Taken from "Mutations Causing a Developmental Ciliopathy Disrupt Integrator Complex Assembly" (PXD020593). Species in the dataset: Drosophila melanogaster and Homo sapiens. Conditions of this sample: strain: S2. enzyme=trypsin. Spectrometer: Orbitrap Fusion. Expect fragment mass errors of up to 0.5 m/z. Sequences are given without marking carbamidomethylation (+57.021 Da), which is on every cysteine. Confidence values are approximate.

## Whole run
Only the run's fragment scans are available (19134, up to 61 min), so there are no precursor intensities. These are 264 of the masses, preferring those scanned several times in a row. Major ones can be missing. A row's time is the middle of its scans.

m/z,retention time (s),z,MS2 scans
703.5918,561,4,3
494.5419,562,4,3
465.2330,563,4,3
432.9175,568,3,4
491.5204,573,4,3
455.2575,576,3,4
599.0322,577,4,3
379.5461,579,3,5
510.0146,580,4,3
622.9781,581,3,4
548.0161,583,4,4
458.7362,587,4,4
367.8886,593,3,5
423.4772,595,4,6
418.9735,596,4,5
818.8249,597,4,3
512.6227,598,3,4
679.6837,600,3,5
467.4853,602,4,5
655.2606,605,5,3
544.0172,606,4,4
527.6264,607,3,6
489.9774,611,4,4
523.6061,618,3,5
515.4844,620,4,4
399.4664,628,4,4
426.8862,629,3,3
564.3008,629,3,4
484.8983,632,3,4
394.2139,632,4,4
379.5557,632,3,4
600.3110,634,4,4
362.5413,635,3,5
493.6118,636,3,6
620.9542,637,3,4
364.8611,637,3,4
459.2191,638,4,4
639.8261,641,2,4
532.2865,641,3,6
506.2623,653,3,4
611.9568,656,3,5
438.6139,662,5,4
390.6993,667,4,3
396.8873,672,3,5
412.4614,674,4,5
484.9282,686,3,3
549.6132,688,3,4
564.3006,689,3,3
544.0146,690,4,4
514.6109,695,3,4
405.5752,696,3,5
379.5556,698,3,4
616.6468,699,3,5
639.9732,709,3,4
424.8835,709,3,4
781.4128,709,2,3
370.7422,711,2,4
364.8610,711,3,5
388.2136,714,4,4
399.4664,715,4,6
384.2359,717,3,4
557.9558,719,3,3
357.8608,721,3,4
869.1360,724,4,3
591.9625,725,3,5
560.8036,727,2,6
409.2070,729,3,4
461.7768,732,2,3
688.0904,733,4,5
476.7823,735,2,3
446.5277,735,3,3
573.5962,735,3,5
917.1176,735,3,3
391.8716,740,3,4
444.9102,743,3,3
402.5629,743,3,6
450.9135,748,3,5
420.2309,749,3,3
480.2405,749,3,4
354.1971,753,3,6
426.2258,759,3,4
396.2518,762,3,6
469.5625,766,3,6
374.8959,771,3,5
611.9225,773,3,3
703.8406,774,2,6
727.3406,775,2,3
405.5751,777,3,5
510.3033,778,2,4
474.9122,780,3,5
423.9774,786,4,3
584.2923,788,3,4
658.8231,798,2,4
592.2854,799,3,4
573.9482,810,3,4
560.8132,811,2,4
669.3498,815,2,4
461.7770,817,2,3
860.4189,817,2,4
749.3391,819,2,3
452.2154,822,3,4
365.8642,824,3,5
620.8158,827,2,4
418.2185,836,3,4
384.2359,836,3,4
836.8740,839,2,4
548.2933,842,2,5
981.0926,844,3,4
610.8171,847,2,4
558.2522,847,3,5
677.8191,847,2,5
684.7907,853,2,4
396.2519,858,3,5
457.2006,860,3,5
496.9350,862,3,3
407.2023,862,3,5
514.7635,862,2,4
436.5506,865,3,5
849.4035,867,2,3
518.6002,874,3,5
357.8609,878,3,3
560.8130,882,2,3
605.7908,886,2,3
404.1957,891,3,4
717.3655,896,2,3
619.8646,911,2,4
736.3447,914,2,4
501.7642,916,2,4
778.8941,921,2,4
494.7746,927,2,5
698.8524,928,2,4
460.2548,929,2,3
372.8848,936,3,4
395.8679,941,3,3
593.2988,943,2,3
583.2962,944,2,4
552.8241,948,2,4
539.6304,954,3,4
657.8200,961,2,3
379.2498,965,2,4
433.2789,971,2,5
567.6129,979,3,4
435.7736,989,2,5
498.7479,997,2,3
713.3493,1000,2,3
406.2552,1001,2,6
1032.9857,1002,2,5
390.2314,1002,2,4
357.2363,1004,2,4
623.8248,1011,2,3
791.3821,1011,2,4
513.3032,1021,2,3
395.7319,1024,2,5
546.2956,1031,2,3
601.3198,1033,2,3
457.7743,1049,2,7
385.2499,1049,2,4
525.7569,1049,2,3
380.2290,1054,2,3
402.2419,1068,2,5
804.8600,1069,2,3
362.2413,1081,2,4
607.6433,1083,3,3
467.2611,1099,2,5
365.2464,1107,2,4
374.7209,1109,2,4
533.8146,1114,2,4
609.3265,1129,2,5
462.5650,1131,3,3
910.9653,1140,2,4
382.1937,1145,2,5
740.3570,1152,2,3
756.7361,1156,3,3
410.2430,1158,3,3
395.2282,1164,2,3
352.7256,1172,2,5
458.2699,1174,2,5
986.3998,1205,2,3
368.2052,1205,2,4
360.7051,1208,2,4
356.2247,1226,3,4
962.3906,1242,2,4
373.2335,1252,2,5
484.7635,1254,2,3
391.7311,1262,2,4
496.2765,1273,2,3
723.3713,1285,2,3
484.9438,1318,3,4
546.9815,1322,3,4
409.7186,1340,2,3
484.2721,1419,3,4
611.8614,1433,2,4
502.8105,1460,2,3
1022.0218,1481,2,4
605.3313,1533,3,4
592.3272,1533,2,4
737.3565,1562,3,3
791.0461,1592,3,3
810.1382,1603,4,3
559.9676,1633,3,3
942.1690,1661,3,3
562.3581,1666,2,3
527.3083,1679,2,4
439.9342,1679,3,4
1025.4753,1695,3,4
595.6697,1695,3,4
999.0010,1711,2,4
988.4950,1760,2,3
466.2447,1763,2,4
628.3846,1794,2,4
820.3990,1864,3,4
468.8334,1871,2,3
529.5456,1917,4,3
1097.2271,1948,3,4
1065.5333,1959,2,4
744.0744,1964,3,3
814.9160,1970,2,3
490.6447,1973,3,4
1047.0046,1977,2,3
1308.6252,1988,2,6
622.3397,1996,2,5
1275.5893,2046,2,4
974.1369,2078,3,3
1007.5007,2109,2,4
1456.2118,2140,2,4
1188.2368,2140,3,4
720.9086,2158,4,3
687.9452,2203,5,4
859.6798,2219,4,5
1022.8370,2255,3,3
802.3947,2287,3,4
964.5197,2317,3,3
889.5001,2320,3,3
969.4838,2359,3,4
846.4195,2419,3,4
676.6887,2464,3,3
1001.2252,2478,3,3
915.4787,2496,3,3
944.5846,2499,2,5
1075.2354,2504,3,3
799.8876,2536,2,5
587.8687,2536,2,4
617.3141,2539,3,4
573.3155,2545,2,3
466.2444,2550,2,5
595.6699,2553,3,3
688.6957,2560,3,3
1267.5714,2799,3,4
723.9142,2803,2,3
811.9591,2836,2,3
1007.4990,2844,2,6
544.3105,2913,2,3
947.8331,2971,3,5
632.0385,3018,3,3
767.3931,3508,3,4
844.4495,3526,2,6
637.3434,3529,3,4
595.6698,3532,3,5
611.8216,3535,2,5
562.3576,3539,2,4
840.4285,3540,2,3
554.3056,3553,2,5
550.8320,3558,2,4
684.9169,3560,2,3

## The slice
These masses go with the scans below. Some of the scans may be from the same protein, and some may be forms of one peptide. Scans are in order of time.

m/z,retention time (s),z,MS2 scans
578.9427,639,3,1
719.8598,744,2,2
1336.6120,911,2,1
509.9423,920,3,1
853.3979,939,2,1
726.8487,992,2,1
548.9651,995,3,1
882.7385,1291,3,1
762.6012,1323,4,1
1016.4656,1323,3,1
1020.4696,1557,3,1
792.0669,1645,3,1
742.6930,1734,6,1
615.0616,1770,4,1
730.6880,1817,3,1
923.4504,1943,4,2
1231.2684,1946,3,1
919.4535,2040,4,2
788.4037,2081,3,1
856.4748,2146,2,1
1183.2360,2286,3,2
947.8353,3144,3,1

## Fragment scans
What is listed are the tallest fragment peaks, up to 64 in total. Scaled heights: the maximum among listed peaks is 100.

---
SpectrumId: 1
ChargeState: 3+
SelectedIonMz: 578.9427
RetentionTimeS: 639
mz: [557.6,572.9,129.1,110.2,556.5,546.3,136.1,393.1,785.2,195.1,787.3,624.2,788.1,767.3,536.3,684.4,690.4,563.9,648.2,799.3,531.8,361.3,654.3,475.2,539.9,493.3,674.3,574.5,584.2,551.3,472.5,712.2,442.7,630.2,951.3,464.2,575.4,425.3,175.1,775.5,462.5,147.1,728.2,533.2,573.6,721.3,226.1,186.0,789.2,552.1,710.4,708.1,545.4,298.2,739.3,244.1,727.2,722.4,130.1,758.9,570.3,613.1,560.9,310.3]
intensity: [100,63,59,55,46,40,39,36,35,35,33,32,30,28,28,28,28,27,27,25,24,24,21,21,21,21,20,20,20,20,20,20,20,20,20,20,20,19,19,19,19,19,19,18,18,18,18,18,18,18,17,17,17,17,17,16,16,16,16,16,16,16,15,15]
Rank 1: ANELNNKYNQANADR
Posterior probability: 99%
Ions assigned: {"y1": 175.1, "y3": 361.3, "y4": 475.2, "y5": 546.3, "y6": 674.3, "y8": 951.3, "y11++": 654.3, "y13++": 775.5, "b2": 186.0, "b7++": 393.1, "b3-NH3": 298.2, "parent-H2O+++": 572.9, "Y immonium": 136.1}

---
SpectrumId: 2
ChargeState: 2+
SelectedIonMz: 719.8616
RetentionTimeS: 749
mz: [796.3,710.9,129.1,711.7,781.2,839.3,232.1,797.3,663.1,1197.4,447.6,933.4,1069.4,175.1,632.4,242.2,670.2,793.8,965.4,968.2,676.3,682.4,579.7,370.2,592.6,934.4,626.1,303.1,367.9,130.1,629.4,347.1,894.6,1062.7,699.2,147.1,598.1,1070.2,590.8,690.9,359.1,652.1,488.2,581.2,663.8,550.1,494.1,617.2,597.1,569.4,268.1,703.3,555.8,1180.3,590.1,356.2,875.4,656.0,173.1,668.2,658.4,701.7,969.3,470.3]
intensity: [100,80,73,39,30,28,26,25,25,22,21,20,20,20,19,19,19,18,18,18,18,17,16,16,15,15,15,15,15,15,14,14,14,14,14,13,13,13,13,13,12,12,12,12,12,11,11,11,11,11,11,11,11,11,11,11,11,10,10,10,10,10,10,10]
Rank 1: IKQTEYSEIDGR
Posterior probability: 99%
Ions assigned: {"y1": 175.1, "y2": 232.1, "y3": 347.1, "y6": 676.3, "y7": 839.3, "y8": 968.2, "y9": 1069.4, "y10": 1197.4, "b2": 242.2, "b3": 370.2, "parent-H2O++": 710.9, "y8 isotope": 969.3, "y9 isotope": 1070.2}

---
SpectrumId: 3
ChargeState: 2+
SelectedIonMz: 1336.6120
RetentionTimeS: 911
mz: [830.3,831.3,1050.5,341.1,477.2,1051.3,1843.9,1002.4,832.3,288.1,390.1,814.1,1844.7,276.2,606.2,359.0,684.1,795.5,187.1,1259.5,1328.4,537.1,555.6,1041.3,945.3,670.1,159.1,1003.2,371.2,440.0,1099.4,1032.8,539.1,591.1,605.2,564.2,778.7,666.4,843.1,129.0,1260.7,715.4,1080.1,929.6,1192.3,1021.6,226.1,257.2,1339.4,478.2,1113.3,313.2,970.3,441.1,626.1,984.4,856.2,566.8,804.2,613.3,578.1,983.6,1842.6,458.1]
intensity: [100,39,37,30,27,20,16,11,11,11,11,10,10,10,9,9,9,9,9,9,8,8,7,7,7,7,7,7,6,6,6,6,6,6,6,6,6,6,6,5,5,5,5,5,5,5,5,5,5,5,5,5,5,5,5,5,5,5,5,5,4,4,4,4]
Rank 1: SVTAVDGNEQLYHQQGDPQQSNEK
Posterior probability: 99%
Ions assigned: {"y2": 276.2, "y3": 390.1, "y4": 477.2, "y5": 605.2, "y7": 830.3, "y8": 945.3, "y9": 1002.4, "y18++": 1050.5, "b2": 187.1, "b3": 288.1, "b4": 359.0, "b5": 458.1, "y1-H2O": 129.0, "y6-H2O": 715.4, "y10-NH3": 1113.3, "b4-H2O": 341.1, "b5-H2O": 440.0, "b12-H2O": 1259.5, "a2": 159.1, "parent-NH3++": 1328.4, "y4 isotope": 478.2, "y7 isotope": 831.3, "y9 isotope": 1003.2, "b12-H2O isotope": 1260.7}

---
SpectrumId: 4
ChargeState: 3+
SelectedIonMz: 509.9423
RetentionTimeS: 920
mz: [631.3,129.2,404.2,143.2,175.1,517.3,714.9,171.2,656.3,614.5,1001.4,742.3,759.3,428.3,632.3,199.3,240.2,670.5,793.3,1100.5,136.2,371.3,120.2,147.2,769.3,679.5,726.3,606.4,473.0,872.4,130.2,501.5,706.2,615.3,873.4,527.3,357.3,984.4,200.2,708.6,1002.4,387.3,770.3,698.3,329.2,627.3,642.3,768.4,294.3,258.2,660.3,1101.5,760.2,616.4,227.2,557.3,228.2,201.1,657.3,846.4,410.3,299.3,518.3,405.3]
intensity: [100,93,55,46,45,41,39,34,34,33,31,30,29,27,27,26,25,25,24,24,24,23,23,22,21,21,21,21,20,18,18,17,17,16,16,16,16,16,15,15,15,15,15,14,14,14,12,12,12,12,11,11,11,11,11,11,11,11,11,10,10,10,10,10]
Rank 1: VAEKVELQNLNDR
Posterior probability: 99%
Ions assigned: {"y1": 175.1, "y3": 404.2, "y4": 517.3, "y5": 631.3, "y6": 759.3, "y7": 872.4, "y8": 1001.4, "y8++": 501.5, "y9": 1100.5, "y11++": 679.5, "y12++": 714.9, "b2": 171.2, "b4": 428.3, "b5": 527.3, "b6": 656.3, "b6++": 329.2, "b7": 769.3, "a2": 143.2, "y10+++ or b4-H2O": 410.3, "y3 isotope": 405.3, "y4 isotope": 518.3, "y5 isotope": 632.3, "b6 isotope": 657.3, "y6 isotope": 760.2, "y8 isotope": 1002.4, "y9 isotope": 1101.5}

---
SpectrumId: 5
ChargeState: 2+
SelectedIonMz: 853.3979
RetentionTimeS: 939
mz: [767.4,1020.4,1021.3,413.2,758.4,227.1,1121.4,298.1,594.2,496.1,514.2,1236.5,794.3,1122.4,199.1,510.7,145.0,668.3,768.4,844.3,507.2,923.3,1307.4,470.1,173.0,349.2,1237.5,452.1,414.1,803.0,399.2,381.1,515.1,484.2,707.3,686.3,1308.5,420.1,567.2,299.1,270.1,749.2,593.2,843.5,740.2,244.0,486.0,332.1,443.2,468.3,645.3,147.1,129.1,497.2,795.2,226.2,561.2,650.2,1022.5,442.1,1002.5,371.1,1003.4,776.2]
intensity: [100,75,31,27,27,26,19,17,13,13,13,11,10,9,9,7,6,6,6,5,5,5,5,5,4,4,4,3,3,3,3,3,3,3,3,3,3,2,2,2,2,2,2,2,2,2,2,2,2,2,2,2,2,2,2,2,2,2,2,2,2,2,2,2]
Rank 1: TAPEADTPESLSSASSR
Posterior probability: 99%
Ions assigned: {"y3": 349.2, "y4": 420.1, "y5": 507.2, "y6": 594.2, "y7": 707.3, "y8": 794.3, "y9": 923.3, "y10": 1020.4, "y10++": 510.7, "y11": 1121.4, "y12": 1236.5, "y13": 1307.4, "y15++": 767.4, "y16++": 803.0, "b2": 173.0, "b3": 270.1, "b4": 399.2, "b5": 470.1, "b7": 686.3, "y2-H2O": 244.0, "y3-NH3": 332.1, "y10-H2O": 1002.5, "y15-H2O++": 758.4, "b4-H2O": 381.1, "b5-H2O": 452.1, "b6-H2O": 567.2, "b7-H2O": 668.3, "a2": 145.0, "parent-H2O++": 844.3, "y8 isotope": 795.2, "y10 isotope": 1021.3, "y11 isotope": 1122.4, "y12 isotope": 1237.5, "y13 isotope": 1308.5}

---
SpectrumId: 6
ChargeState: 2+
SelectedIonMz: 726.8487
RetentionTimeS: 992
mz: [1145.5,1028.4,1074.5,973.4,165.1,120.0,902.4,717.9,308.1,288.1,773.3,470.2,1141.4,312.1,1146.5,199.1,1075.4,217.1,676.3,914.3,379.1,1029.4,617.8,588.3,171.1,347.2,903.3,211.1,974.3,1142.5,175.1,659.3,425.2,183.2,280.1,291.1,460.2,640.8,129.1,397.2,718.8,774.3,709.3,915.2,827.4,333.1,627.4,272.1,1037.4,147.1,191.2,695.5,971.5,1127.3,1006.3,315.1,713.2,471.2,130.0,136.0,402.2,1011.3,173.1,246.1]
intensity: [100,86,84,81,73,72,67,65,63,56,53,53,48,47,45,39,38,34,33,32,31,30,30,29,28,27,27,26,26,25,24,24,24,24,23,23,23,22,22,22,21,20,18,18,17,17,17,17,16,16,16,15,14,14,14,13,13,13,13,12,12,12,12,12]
Rank 1: FCATAENAQLTAR
Posterior probability: 99%
Ions assigned: {"y1": 175.1, "y2": 246.1, "y3": 347.2, "y4": 460.2, "y5": 588.3, "y6": 659.3, "y7": 773.3, "y8": 902.4, "y9": 973.4, "y10": 1074.5, "y11": 1145.5, "b2": 308.1, "b3": 379.1, "a2": 280.1, "parent-H2O++": 717.9, "y7 isotope": 774.3, "y8 isotope": 903.3, "y9 isotope": 974.3, "y10 isotope": 1075.4, "y11 isotope": 1146.5}

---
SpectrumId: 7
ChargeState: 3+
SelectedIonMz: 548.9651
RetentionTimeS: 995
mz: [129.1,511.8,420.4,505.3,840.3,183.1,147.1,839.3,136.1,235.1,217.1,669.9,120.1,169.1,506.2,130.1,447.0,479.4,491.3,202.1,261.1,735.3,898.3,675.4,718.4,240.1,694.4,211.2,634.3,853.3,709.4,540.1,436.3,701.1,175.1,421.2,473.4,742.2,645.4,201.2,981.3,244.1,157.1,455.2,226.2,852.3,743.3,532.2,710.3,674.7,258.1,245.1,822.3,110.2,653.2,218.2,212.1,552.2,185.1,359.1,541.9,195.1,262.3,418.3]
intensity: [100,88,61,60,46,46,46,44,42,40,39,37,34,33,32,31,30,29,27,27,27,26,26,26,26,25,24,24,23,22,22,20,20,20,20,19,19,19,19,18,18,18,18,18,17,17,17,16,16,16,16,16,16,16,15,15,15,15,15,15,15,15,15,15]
Rank 1: KEPSSLGSVGVTEINK
Posterior probability: 90%
Ions assigned: {"y1": 147.1, "y2": 261.1, "y14++": 694.4, "b2": 258.1, "y1-H2O": 129.1, "y2-NH3": 244.1, "b2-H2O": 240.1}

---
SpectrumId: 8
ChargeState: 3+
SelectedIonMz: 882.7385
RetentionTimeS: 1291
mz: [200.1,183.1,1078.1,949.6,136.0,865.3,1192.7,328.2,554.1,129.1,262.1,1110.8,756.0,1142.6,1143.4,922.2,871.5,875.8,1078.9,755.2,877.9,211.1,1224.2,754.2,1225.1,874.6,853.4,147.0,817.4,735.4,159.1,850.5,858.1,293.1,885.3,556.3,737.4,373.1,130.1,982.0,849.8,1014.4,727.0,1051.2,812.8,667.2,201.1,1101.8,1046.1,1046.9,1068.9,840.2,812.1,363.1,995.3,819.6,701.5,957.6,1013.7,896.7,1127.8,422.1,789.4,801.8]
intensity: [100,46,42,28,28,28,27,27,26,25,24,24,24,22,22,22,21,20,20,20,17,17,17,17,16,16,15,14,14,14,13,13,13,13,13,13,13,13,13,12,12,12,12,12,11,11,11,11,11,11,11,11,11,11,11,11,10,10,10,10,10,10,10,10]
Rank 1: AQYEEQM(+15.99)QINRDEIQSLYEDK
Posterior probability: 99%
Ions assigned: {"y1": 147.0, "y2": 262.1, "y4": 554.1, "y5": 667.2, "y6": 754.2, "y8": 995.3, "y12++": 755.2, "y13++": 812.1, "y14++": 875.8, "y15++": 949.6, "y16++": 1013.7, "y17++": 1078.1, "y18++": 1142.6, "y19++": 1224.2, "b2": 200.1, "b3": 363.1, "y1-H2O": 129.1, "y3-H2O": 373.1, "y7-NH3": 865.3, "b2-NH3": 183.1, "Y immonium": 136.0}

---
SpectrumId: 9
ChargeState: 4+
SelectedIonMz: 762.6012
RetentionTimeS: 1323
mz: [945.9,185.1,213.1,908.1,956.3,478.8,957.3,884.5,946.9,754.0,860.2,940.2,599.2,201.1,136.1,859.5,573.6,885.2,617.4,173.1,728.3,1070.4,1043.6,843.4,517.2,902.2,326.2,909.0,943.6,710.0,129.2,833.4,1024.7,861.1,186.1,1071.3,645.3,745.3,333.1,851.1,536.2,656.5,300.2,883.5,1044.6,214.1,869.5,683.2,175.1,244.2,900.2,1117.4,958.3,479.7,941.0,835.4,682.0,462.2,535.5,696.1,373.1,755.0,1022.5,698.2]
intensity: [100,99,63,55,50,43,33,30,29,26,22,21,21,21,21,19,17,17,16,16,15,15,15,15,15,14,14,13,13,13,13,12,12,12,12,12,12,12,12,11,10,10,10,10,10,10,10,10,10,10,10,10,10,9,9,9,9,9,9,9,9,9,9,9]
Rank 1: LVLATTLREDGCPDSGEYNPMEHEGTR
Posterior probability: 99%
Ions assigned: {"y1": 175.1, "y3": 333.1, "y4": 462.2, "y5": 599.2, "y6": 728.3, "y8": 956.3, "y8++": 478.8, "y9": 1070.4, "y10++": 617.4, "y13++": 754.0, "y15++": 860.2, "y23+++": 884.5, "y25+++": 945.9, "b2": 213.1, "b3": 326.2, "b16++": 843.4, "a2": 185.1, "y5++ or b6++": 300.2, "b17++ or y24+++": 908.1, "Y immonium": 136.1, "y8 isotope": 957.3, "y9 isotope": 1071.3}

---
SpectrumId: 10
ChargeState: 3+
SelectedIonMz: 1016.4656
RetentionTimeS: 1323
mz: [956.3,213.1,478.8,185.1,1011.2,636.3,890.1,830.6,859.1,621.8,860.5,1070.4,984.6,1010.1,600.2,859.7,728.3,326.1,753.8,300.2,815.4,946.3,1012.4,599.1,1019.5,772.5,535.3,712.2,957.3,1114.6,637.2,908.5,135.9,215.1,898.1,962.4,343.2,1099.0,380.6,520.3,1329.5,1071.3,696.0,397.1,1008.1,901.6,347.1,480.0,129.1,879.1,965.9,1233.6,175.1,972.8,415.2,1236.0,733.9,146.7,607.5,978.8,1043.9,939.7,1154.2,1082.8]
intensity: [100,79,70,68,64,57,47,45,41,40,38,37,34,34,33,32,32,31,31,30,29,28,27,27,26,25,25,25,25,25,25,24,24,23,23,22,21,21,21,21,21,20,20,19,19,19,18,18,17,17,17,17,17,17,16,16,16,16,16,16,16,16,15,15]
Same neutral mass as scan 9, at another charge and at about the same time. Shared peaks include scan 9's b3, y1, y5, y6, y8, y8++, y9 and y13++.
Rank 1: LVLATTLREDGCPDSGEYNPMEHEGTR
Posterior probability: 99%
Ions assigned: {"y1": 175.1, "y5": 599.1, "y6": 728.3, "y7": 859.1, "y8": 956.3, "y8++": 478.8, "y9": 1070.4, "y10": 1233.6, "y13++": 753.8, "y15++": 859.7, "y26+++": 978.8, "b2": 213.1, "b3": 326.1, "b4": 397.1, "b7": 712.2, "b12": 1329.5, "a2": 185.1, "y5++ or b6++": 300.2, "Y immonium": 135.9, "y8 isotope": 957.3, "y9 isotope": 1071.3}

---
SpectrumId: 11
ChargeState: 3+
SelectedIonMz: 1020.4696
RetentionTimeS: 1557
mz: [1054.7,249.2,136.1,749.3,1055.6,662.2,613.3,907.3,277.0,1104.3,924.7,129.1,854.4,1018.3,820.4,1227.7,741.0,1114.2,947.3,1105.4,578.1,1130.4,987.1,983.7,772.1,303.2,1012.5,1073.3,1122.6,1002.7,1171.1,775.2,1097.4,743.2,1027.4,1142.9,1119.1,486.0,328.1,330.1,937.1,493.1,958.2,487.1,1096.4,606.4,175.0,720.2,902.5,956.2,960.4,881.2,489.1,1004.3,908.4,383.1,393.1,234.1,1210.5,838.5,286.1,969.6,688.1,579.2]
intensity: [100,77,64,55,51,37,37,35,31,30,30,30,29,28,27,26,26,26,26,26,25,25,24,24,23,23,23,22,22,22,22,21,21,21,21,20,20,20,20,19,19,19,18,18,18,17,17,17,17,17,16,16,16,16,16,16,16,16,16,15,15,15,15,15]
Rank 1: LYDDVNLSAMHGSN(+0.98)GSSTSTNSASFIVQR
Posterior probability: 75%
Close rivals: LYDDVNLSAMHGSNGSSTSTN(+0.98)SASFIVQR (confidence 15%)
Ions assigned under the best match: {"y1": 175.0, "y5": 662.2, "y6": 749.3, "y7": 820.4, "y8": 907.3, "y10": 1122.6, "y22++": 1114.2, "y24++": 1227.7, "b2": 277.0, "b6": 720.2, "b4-H2O": 489.1, "a2": 249.2, "a5": 578.1, "y22+++ or y14++": 743.2, "b19-H2O++ or y19-H2O++": 960.4, "y19++ or b19++": 969.6, "Y immonium": 136.1, "y8 isotope": 908.4}

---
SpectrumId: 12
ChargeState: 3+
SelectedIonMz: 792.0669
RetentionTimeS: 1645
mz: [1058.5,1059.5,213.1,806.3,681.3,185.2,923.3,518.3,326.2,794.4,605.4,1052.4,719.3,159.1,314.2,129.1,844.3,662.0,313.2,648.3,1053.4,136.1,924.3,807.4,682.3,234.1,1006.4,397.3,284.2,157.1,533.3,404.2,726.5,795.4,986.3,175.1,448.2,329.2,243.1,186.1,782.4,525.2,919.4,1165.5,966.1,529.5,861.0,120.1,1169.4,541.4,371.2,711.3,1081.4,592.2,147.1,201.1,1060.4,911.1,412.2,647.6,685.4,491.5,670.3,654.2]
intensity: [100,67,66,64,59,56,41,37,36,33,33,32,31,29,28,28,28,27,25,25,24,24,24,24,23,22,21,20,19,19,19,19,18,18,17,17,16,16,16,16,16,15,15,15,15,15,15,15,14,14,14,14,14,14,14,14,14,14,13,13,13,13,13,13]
Rank 1: GKDVVHQMSVQLEELYNGATR
Posterior probability: 99%
Ions assigned: {"y1": 175.1, "y4": 404.2, "y5": 518.3, "y6": 681.3, "y7": 794.4, "y8": 923.3, "y9": 1052.4, "y10": 1165.5, "y11++": 647.6, "y14++": 806.3, "b8++": 448.2, "b10": 1081.4, "b10++": 541.4, "b11++": 605.4, "b12++": 662.0, "b13++": 726.5, "y3-H2O": 329.2, "y15-H2O++": 861.0, "Y immonium": 136.1, "y6 isotope": 682.3, "y7 isotope": 795.4, "y8 isotope": 924.3, "y9 isotope": 1053.4}

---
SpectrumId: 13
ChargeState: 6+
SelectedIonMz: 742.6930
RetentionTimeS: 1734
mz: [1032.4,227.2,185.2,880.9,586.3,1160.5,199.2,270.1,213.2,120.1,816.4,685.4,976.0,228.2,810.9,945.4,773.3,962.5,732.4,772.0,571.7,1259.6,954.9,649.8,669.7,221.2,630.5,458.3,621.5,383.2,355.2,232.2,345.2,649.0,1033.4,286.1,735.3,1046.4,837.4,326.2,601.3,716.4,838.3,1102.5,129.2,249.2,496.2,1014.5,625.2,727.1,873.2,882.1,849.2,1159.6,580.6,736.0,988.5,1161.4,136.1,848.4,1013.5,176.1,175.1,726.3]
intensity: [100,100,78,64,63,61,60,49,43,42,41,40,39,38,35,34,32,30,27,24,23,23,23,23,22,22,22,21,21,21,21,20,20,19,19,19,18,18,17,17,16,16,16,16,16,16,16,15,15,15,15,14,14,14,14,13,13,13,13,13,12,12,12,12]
Rank 1: IVFTGEGDHEPESQPGDIIILLDEKEHSTFAHAGQDLM(+15.99)MK
Posterior probability: 50%
Close rivals: IVFTGEGDHEPESQPGDIIILLDEKEHSTFAHAGQDLMM(+15.99)K (confidence 40%)
Same sequence; the site is what is uncertain.
Ions assigned under the best match: {"y9": 1046.4, "y13++": 727.1, "y17++": 988.5, "y19++": 1102.5, "y20+++": 773.3, "y21+++": 810.9, "y26+++": 976.0, "b2": 213.2, "y1-H2O": 129.2, "a2": 185.2, "b18++ or b26+++": 954.9, "F immonium": 120.1}

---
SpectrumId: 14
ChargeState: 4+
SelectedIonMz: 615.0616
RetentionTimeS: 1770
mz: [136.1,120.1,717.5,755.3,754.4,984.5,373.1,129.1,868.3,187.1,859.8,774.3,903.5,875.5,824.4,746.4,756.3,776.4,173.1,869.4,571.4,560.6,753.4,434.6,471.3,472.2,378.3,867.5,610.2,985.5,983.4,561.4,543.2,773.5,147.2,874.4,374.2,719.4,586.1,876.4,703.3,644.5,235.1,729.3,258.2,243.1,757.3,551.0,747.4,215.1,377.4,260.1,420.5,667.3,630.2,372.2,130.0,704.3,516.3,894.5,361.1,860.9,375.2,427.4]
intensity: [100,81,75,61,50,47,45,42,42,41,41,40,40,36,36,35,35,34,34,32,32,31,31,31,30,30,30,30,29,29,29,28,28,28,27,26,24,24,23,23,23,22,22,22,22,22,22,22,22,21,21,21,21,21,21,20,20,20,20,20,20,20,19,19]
Rank 1: QNFVYSATLTLVHDLPDHMQK
Posterior probability: 99%
Ions assigned: {"y1": 147.2, "y4": 543.2, "y6": 755.3, "y6++": 378.3, "y7": 868.3, "y8": 983.4, "y10++": 610.2, "y11++": 667.3, "y12++": 717.5, "y13++": 774.3, "y14++": 824.4, "y15++": 859.8, "y16++": 903.5, "b2": 243.1, "y1-H2O": 129.1, "y2-NH3": 258.2, "b3-H2O": 372.2, "b4-H2O": 471.3, "a2": 215.1, "b8-NH3 or y16-H2O++": 894.5, "F immonium": 120.1, "Y immonium": 136.1, "y6 isotope": 756.3}

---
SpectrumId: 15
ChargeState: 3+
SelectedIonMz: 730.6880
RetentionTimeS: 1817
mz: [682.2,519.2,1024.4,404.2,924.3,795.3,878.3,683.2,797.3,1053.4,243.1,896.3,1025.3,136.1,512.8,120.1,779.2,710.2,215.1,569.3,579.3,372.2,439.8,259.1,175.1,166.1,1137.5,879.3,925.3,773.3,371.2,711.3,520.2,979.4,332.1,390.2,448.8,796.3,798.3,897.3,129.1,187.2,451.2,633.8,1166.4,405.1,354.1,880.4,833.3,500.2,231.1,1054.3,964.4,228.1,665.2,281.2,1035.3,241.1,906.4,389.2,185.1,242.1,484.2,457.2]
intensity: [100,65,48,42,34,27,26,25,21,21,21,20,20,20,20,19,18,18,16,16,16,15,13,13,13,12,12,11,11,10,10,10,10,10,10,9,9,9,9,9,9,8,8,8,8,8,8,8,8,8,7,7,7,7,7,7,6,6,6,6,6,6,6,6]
Rank 1: DVVHQMSVQLEELYN(+0.98)GATR
Posterior probability: 90%
Ions assigned: {"y1": 175.1, "y4": 404.2, "y5": 519.2, "y6": 682.2, "y7": 795.3, "y8": 924.3, "y9": 1053.4, "y10": 1166.4, "b2": 215.1, "b4": 451.2, "b5": 579.3, "b6": 710.2, "b7": 797.3, "b8": 896.3, "b8++": 448.8, "b9": 1024.4, "b9++": 512.8, "b10": 1137.5, "b10++": 569.3, "b11++": 633.8, "y2-NH3": 259.1, "y6-NH3": 665.2, "y8-H2O": 906.4, "y9-H2O": 1035.3, "y17-H2O++": 979.4, "b7-H2O": 779.2, "b8-H2O": 878.3, "Y immonium": 136.1, "y4 isotope": 405.1, "y5 isotope": 520.2, "y6 isotope": 683.2, "b6 isotope": 711.3, "y7 isotope": 796.3, "b7 isotope": 798.3, "b8 isotope": 897.3, "y8 isotope": 925.3, "b9 isotope": 1025.3, "y9 isotope": 1054.3}

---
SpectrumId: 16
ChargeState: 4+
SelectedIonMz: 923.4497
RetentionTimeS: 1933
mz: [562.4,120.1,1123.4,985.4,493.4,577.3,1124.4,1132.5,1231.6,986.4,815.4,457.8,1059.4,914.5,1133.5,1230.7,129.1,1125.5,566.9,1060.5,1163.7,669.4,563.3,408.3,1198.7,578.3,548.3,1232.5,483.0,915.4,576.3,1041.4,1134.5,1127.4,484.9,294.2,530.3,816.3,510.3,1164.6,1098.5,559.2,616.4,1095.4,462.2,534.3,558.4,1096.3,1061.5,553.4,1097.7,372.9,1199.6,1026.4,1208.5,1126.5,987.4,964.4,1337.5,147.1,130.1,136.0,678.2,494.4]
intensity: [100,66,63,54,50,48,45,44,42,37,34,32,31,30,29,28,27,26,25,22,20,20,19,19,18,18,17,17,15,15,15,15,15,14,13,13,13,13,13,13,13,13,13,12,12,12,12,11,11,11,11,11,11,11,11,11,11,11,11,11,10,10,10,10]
Rank 1: KIGYNPAAVAFVPISGWHGDNMLEPSTNM(+15.99)PWFK
Posterior probability: 99%
Ions assigned: {"y1": 147.1, "y2": 294.2, "y4": 577.3, "y8": 1026.4, "y9": 1123.4, "y9++": 562.4, "y21++": 1230.7, "b4": 462.2, "b5": 576.3, "b7++": 372.9, "b8": 815.4, "b8++": 408.3, "b9": 914.5, "b9++": 457.8, "b10": 985.4, "b10++": 493.4, "b11": 1132.5, "b11++": 566.9, "b12": 1231.6, "b12++": 616.4, "b20++": 1041.4, "b21++": 1098.5, "b22++": 1163.7, "y1-H2O": 129.1, "a5": 548.3, "b5-NH3 or y4-H2O": 559.2, "F immonium": 120.1, "Y immonium": 136.0, "y4 isotope": 578.3, "b8 isotope": 816.3, "b9 isotope": 915.4, "b10 isotope": 986.4, "y9 isotope": 1124.4, "b11 isotope": 1133.5, "b12 isotope": 1232.5}

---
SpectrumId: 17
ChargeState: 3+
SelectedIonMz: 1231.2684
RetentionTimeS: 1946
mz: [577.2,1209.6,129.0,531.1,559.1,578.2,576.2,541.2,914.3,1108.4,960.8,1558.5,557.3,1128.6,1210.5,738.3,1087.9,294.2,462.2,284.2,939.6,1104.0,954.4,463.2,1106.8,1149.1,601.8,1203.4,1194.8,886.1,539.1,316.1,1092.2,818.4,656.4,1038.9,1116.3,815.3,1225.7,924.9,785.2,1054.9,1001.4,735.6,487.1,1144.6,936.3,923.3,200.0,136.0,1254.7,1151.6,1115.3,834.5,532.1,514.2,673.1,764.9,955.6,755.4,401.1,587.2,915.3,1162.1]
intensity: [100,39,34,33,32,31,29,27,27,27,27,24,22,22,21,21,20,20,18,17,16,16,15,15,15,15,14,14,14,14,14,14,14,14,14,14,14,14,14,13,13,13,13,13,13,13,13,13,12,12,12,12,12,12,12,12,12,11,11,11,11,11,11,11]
Rank 1: KIGYNPAAVAFVPISGWHGDNMLEPSTNM(+15.99)PWFK via the M+1 peak
Posterior probability: 40%
Close rivals: KIGYNPAAVAFVPISGWHGDNM(+15.99)LEPSTNMPWFK via the M+1 peak (confidence 35%)
Same sequence; the site is what is uncertain.
Ions assigned under the best match: {"y2": 294.2, "y4": 577.2, "y16++": 960.8, "y28++": 1558.5, "b4": 462.2, "b5": 576.2, "b6": 673.1, "b8": 815.3, "b9": 914.3, "b15++": 764.9, "y1-H2O": 129.0, "y4-H2O or b5-NH3": 559.1, "Y immonium": 136.0, "y4 isotope": 578.2, "b9 isotope": 915.3}

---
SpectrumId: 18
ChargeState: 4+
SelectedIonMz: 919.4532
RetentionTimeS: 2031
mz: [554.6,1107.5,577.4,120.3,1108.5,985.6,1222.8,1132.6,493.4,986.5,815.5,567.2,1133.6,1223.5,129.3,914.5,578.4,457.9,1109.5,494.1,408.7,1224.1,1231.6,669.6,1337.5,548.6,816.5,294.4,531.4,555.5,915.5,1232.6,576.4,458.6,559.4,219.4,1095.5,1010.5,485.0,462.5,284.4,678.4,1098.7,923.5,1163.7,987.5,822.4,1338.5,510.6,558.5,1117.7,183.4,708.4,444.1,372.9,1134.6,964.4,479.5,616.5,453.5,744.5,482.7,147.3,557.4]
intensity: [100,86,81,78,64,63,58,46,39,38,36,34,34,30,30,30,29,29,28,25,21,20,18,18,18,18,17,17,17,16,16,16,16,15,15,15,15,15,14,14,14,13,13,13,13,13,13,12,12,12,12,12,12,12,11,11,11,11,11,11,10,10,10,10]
Relative to scan 16, this peptide measures about 15.99 Da lighter. Shared peaks include that scan's b10, b10++, b11, b11++, b12, b12++, b22++ and y4. Moved by the same mass, divided by the ion's charge: that scan's y8 to 1010.5, y9 to 1107.5, y9++ to 554.6, y21++ to 1222.8.
Rank 1: KIGYNPAAVAFVPISGWHGDNMLEPSTNMPWFK
Posterior probability: 99%
Ions assigned: {"y4": 577.4, "y5": 708.4, "y6": 822.4, "y7": 923.5, "y8": 1010.5, "y9": 1107.5, "y9++": 554.6, "y19++": 1117.7, "y21++": 1222.8, "b5": 576.4, "b7": 744.5, "b7++": 372.9, "b8": 815.5, "b9": 914.5, "b9++": 457.9, "b10": 985.6, "b10++": 493.4, "b11": 1132.6, "b11++": 567.2, "b12": 1231.6, "b12++": 616.5, "b22++": 1163.7, "b4 or y7++": 462.5, "b5-NH3 or y4-H2O": 559.4, "F immonium": 120.3, "y4 isotope": 578.4, "b8 isotope": 816.5, "b9 isotope": 915.5, "b10 isotope": 986.5, "y9 isotope": 1108.5, "b11 isotope": 1133.6, "b12 isotope": 1232.6}

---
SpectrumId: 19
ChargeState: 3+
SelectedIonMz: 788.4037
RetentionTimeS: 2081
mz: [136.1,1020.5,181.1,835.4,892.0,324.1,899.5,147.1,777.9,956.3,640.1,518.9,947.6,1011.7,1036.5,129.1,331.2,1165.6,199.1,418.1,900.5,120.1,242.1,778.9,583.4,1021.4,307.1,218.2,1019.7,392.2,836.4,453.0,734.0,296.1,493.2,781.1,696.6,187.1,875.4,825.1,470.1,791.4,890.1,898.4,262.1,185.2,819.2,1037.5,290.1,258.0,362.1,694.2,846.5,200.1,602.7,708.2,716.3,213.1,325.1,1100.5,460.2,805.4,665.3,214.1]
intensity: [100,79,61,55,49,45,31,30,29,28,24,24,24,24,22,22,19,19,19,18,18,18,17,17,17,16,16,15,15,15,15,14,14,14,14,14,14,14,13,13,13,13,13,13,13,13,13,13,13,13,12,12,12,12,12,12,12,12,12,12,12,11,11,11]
Rank 1: YCEQLDYLIEHGGVILELAK
Posterior probability: 99%
Ions assigned: {"y1": 147.1, "y2": 218.2, "y3": 331.2, "y4": 460.2, "y9": 899.5, "y10": 1036.5, "y11": 1165.6, "y11++": 583.4, "y12++": 640.1, "y13++": 696.6, "y14++": 777.9, "y15++": 835.4, "y16++": 892.0, "y17++": 956.3, "y18++": 1020.5, "b2": 324.1, "b3": 453.0, "b5": 694.2, "y1-H2O": 129.1, "a2": 296.1, "y10++ or y14+++": 518.9, "Y immonium": 136.1, "y9 isotope": 900.5, "y10 isotope": 1037.5}

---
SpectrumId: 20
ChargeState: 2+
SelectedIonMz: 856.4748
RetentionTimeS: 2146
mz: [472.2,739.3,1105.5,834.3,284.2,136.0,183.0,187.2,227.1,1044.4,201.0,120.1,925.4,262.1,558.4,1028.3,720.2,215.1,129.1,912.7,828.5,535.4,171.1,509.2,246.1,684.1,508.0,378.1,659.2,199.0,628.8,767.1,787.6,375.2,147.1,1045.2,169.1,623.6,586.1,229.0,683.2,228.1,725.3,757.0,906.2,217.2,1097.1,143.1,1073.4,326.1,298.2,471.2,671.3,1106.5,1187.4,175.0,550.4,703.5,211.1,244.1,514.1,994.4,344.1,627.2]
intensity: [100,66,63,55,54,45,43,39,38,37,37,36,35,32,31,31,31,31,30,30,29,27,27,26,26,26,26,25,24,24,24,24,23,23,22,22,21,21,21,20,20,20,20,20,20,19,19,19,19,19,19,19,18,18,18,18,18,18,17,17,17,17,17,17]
Rank 1: AVILQDFWGPLPLDK
Posterior probability: 99%
Ions assigned: {"y1": 147.1, "y2": 262.1, "y3": 375.2, "y4": 472.2, "y7": 739.3, "y8": 925.4, "y10": 1187.4, "b2": 171.1, "b3": 284.2, "y1-H2O": 129.1, "y2-H2O": 244.1, "a2": 143.1, "F immonium": 120.1}

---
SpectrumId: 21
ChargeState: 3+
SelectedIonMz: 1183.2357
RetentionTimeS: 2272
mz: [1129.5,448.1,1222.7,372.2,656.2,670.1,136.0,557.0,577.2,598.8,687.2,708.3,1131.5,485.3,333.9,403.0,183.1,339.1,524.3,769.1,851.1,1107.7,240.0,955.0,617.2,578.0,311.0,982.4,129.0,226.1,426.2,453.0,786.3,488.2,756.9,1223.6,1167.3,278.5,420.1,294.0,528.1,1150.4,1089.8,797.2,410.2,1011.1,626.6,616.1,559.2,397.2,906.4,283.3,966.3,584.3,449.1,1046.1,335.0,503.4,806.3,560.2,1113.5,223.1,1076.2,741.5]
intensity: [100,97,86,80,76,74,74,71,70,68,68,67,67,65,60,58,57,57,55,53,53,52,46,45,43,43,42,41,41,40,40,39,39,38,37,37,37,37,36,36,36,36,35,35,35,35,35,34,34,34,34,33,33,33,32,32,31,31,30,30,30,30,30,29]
Rank 1: IGYNPAAVAFVPISGWHGDNMLEPSTNMPWFK via the M+1 peak
Posterior probability: 60%
Close rivals: IGYNPAAVAFVPISGWHGDN(+0.98)MLEPSTNMPWFK (confidence 15%); IGYNPAAVAFVPISGWHGDNMLEPSTN(+0.98)MPWFK (confidence 5%)
Ions assigned under the best match: {"y2": 294.0, "y4": 577.2, "y5": 708.3, "y9": 1107.7, "y21++": 1222.7, "b3": 333.9, "b4": 448.1, "b6": 616.1, "b7": 687.2, "b8": 786.3, "y1-H2O": 129.0, "y4-H2O": 559.2, "Y immonium": 136.0, "b4 isotope": 449.1}

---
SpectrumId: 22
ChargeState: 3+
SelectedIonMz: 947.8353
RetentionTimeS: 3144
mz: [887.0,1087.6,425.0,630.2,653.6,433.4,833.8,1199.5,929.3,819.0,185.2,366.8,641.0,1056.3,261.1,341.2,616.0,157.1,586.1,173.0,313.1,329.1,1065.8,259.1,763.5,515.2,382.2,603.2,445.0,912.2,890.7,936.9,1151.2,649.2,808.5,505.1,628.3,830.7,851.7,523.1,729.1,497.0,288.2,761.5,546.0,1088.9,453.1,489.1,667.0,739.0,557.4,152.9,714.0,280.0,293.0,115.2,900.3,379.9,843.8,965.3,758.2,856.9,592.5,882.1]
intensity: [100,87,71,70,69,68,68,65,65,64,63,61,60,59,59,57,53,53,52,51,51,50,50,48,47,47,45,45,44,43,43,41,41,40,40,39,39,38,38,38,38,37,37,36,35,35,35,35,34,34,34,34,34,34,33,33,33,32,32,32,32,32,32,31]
Rank 1: no confident match

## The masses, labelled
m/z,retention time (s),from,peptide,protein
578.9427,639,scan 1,ANELNNKYNQANADR,Lam
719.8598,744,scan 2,IKQTEYSEIDGR,Lam
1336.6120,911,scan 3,SVTAVDGNEQLYHQQGDPQQSNEK,Lam
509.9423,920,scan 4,VAEKVELQNLNDR,Lam
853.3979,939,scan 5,TAPEADTPESLSSASSR,AT29009p (Q32KC5)
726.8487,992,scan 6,FCATAENAQLTAR,vir
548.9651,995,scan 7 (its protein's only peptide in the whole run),KEPSSLGSVGVTEINK,C1orf226 (rests on one peptide)
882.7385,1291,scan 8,AQYEEQM(+15.99)QINRDEIQSLYEDK,Lam
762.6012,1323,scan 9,LVLATTLREDGCPDSGEYNPMEHEGTR,Polr2H
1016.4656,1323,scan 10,LVLATTLREDGCPDSGEYNPMEHEGTR,Polr2H
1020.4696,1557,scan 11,LYDDVNLSAMHGSN(+0.98)GSSTSTNSASFIVQR (uncertain),AT29009p (Q32KC5)
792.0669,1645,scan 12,GKDVVHQMSVQLEELYNGATR,Droj2
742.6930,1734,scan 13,IVFTGEGDHEPESQPGDIIILLDEKEHSTFAHAGQDLM(+15.99)MK (site uncertain),Droj2
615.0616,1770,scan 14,QNFVYSATLTLVHDLPDHMQK,ATP-dependent RNA helicase (Q6NQY9)
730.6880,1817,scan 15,DVVHQMSVQLEELYN(+0.98)GATR,Droj2
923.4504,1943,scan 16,KIGYNPAAVAFVPISGWHGDNMLEPSTNM(+15.99)PWFK,eEF1alpha1
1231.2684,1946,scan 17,KIGYNPAAVAFVPISGWHGDNMLEPSTNM(+15.99)PWFK via the M+1 peak (only a guess),"eEF1alpha1, if the peptide is right"
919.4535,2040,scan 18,KIGYNPAAVAFVPISGWHGDNMLEPSTNMPWFK,eEF1alpha1
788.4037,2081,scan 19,YCEQLDYLIEHGGVILELAK,vir
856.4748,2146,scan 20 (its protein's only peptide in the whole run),AVILQDFWGPLPLDK,CG6621 (rests on one peptide)
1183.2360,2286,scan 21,IGYNPAAVAFVPISGWHGDNMLEPSTNMPWFK via the M+1 peak (modification uncertain),eEF1alpha1
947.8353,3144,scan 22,unlabelled,-

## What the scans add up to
- Scans 1, 2, 3, 4 and 8: 5 peptides of Lamin Dm0 (Lam, P08928). These scans cover residues 52-64, 164-178, 244-255, 273-293 and 595-618 of its 622 residues.
- Scans 5 and 11: 2 peptides of AT29009p (CG9028, Q32KC5). These scans cover residues 467-495 and 803-819 of its 891 residues.
- Scans 6 and 19: 2 peptides of Protein virilizer (vir, Q9W1R5). These scans cover residues 957-976 and 1618-1630 of its 1854 residues.
- Scans 12, 13 and 15: 3 peptides of DnaJ-like-2, isoform A (Droj2, Q9VFV9). These scans cover residues 110-130 and 228-267 of its 403 residues.
- Scans 16, 18 and 21: 2 peptides of Elongation factor 1-alpha 1 (eEF1alpha1, P08736). These scans cover residues 180-212 of its 463 residues. Scan 17 may belong here too.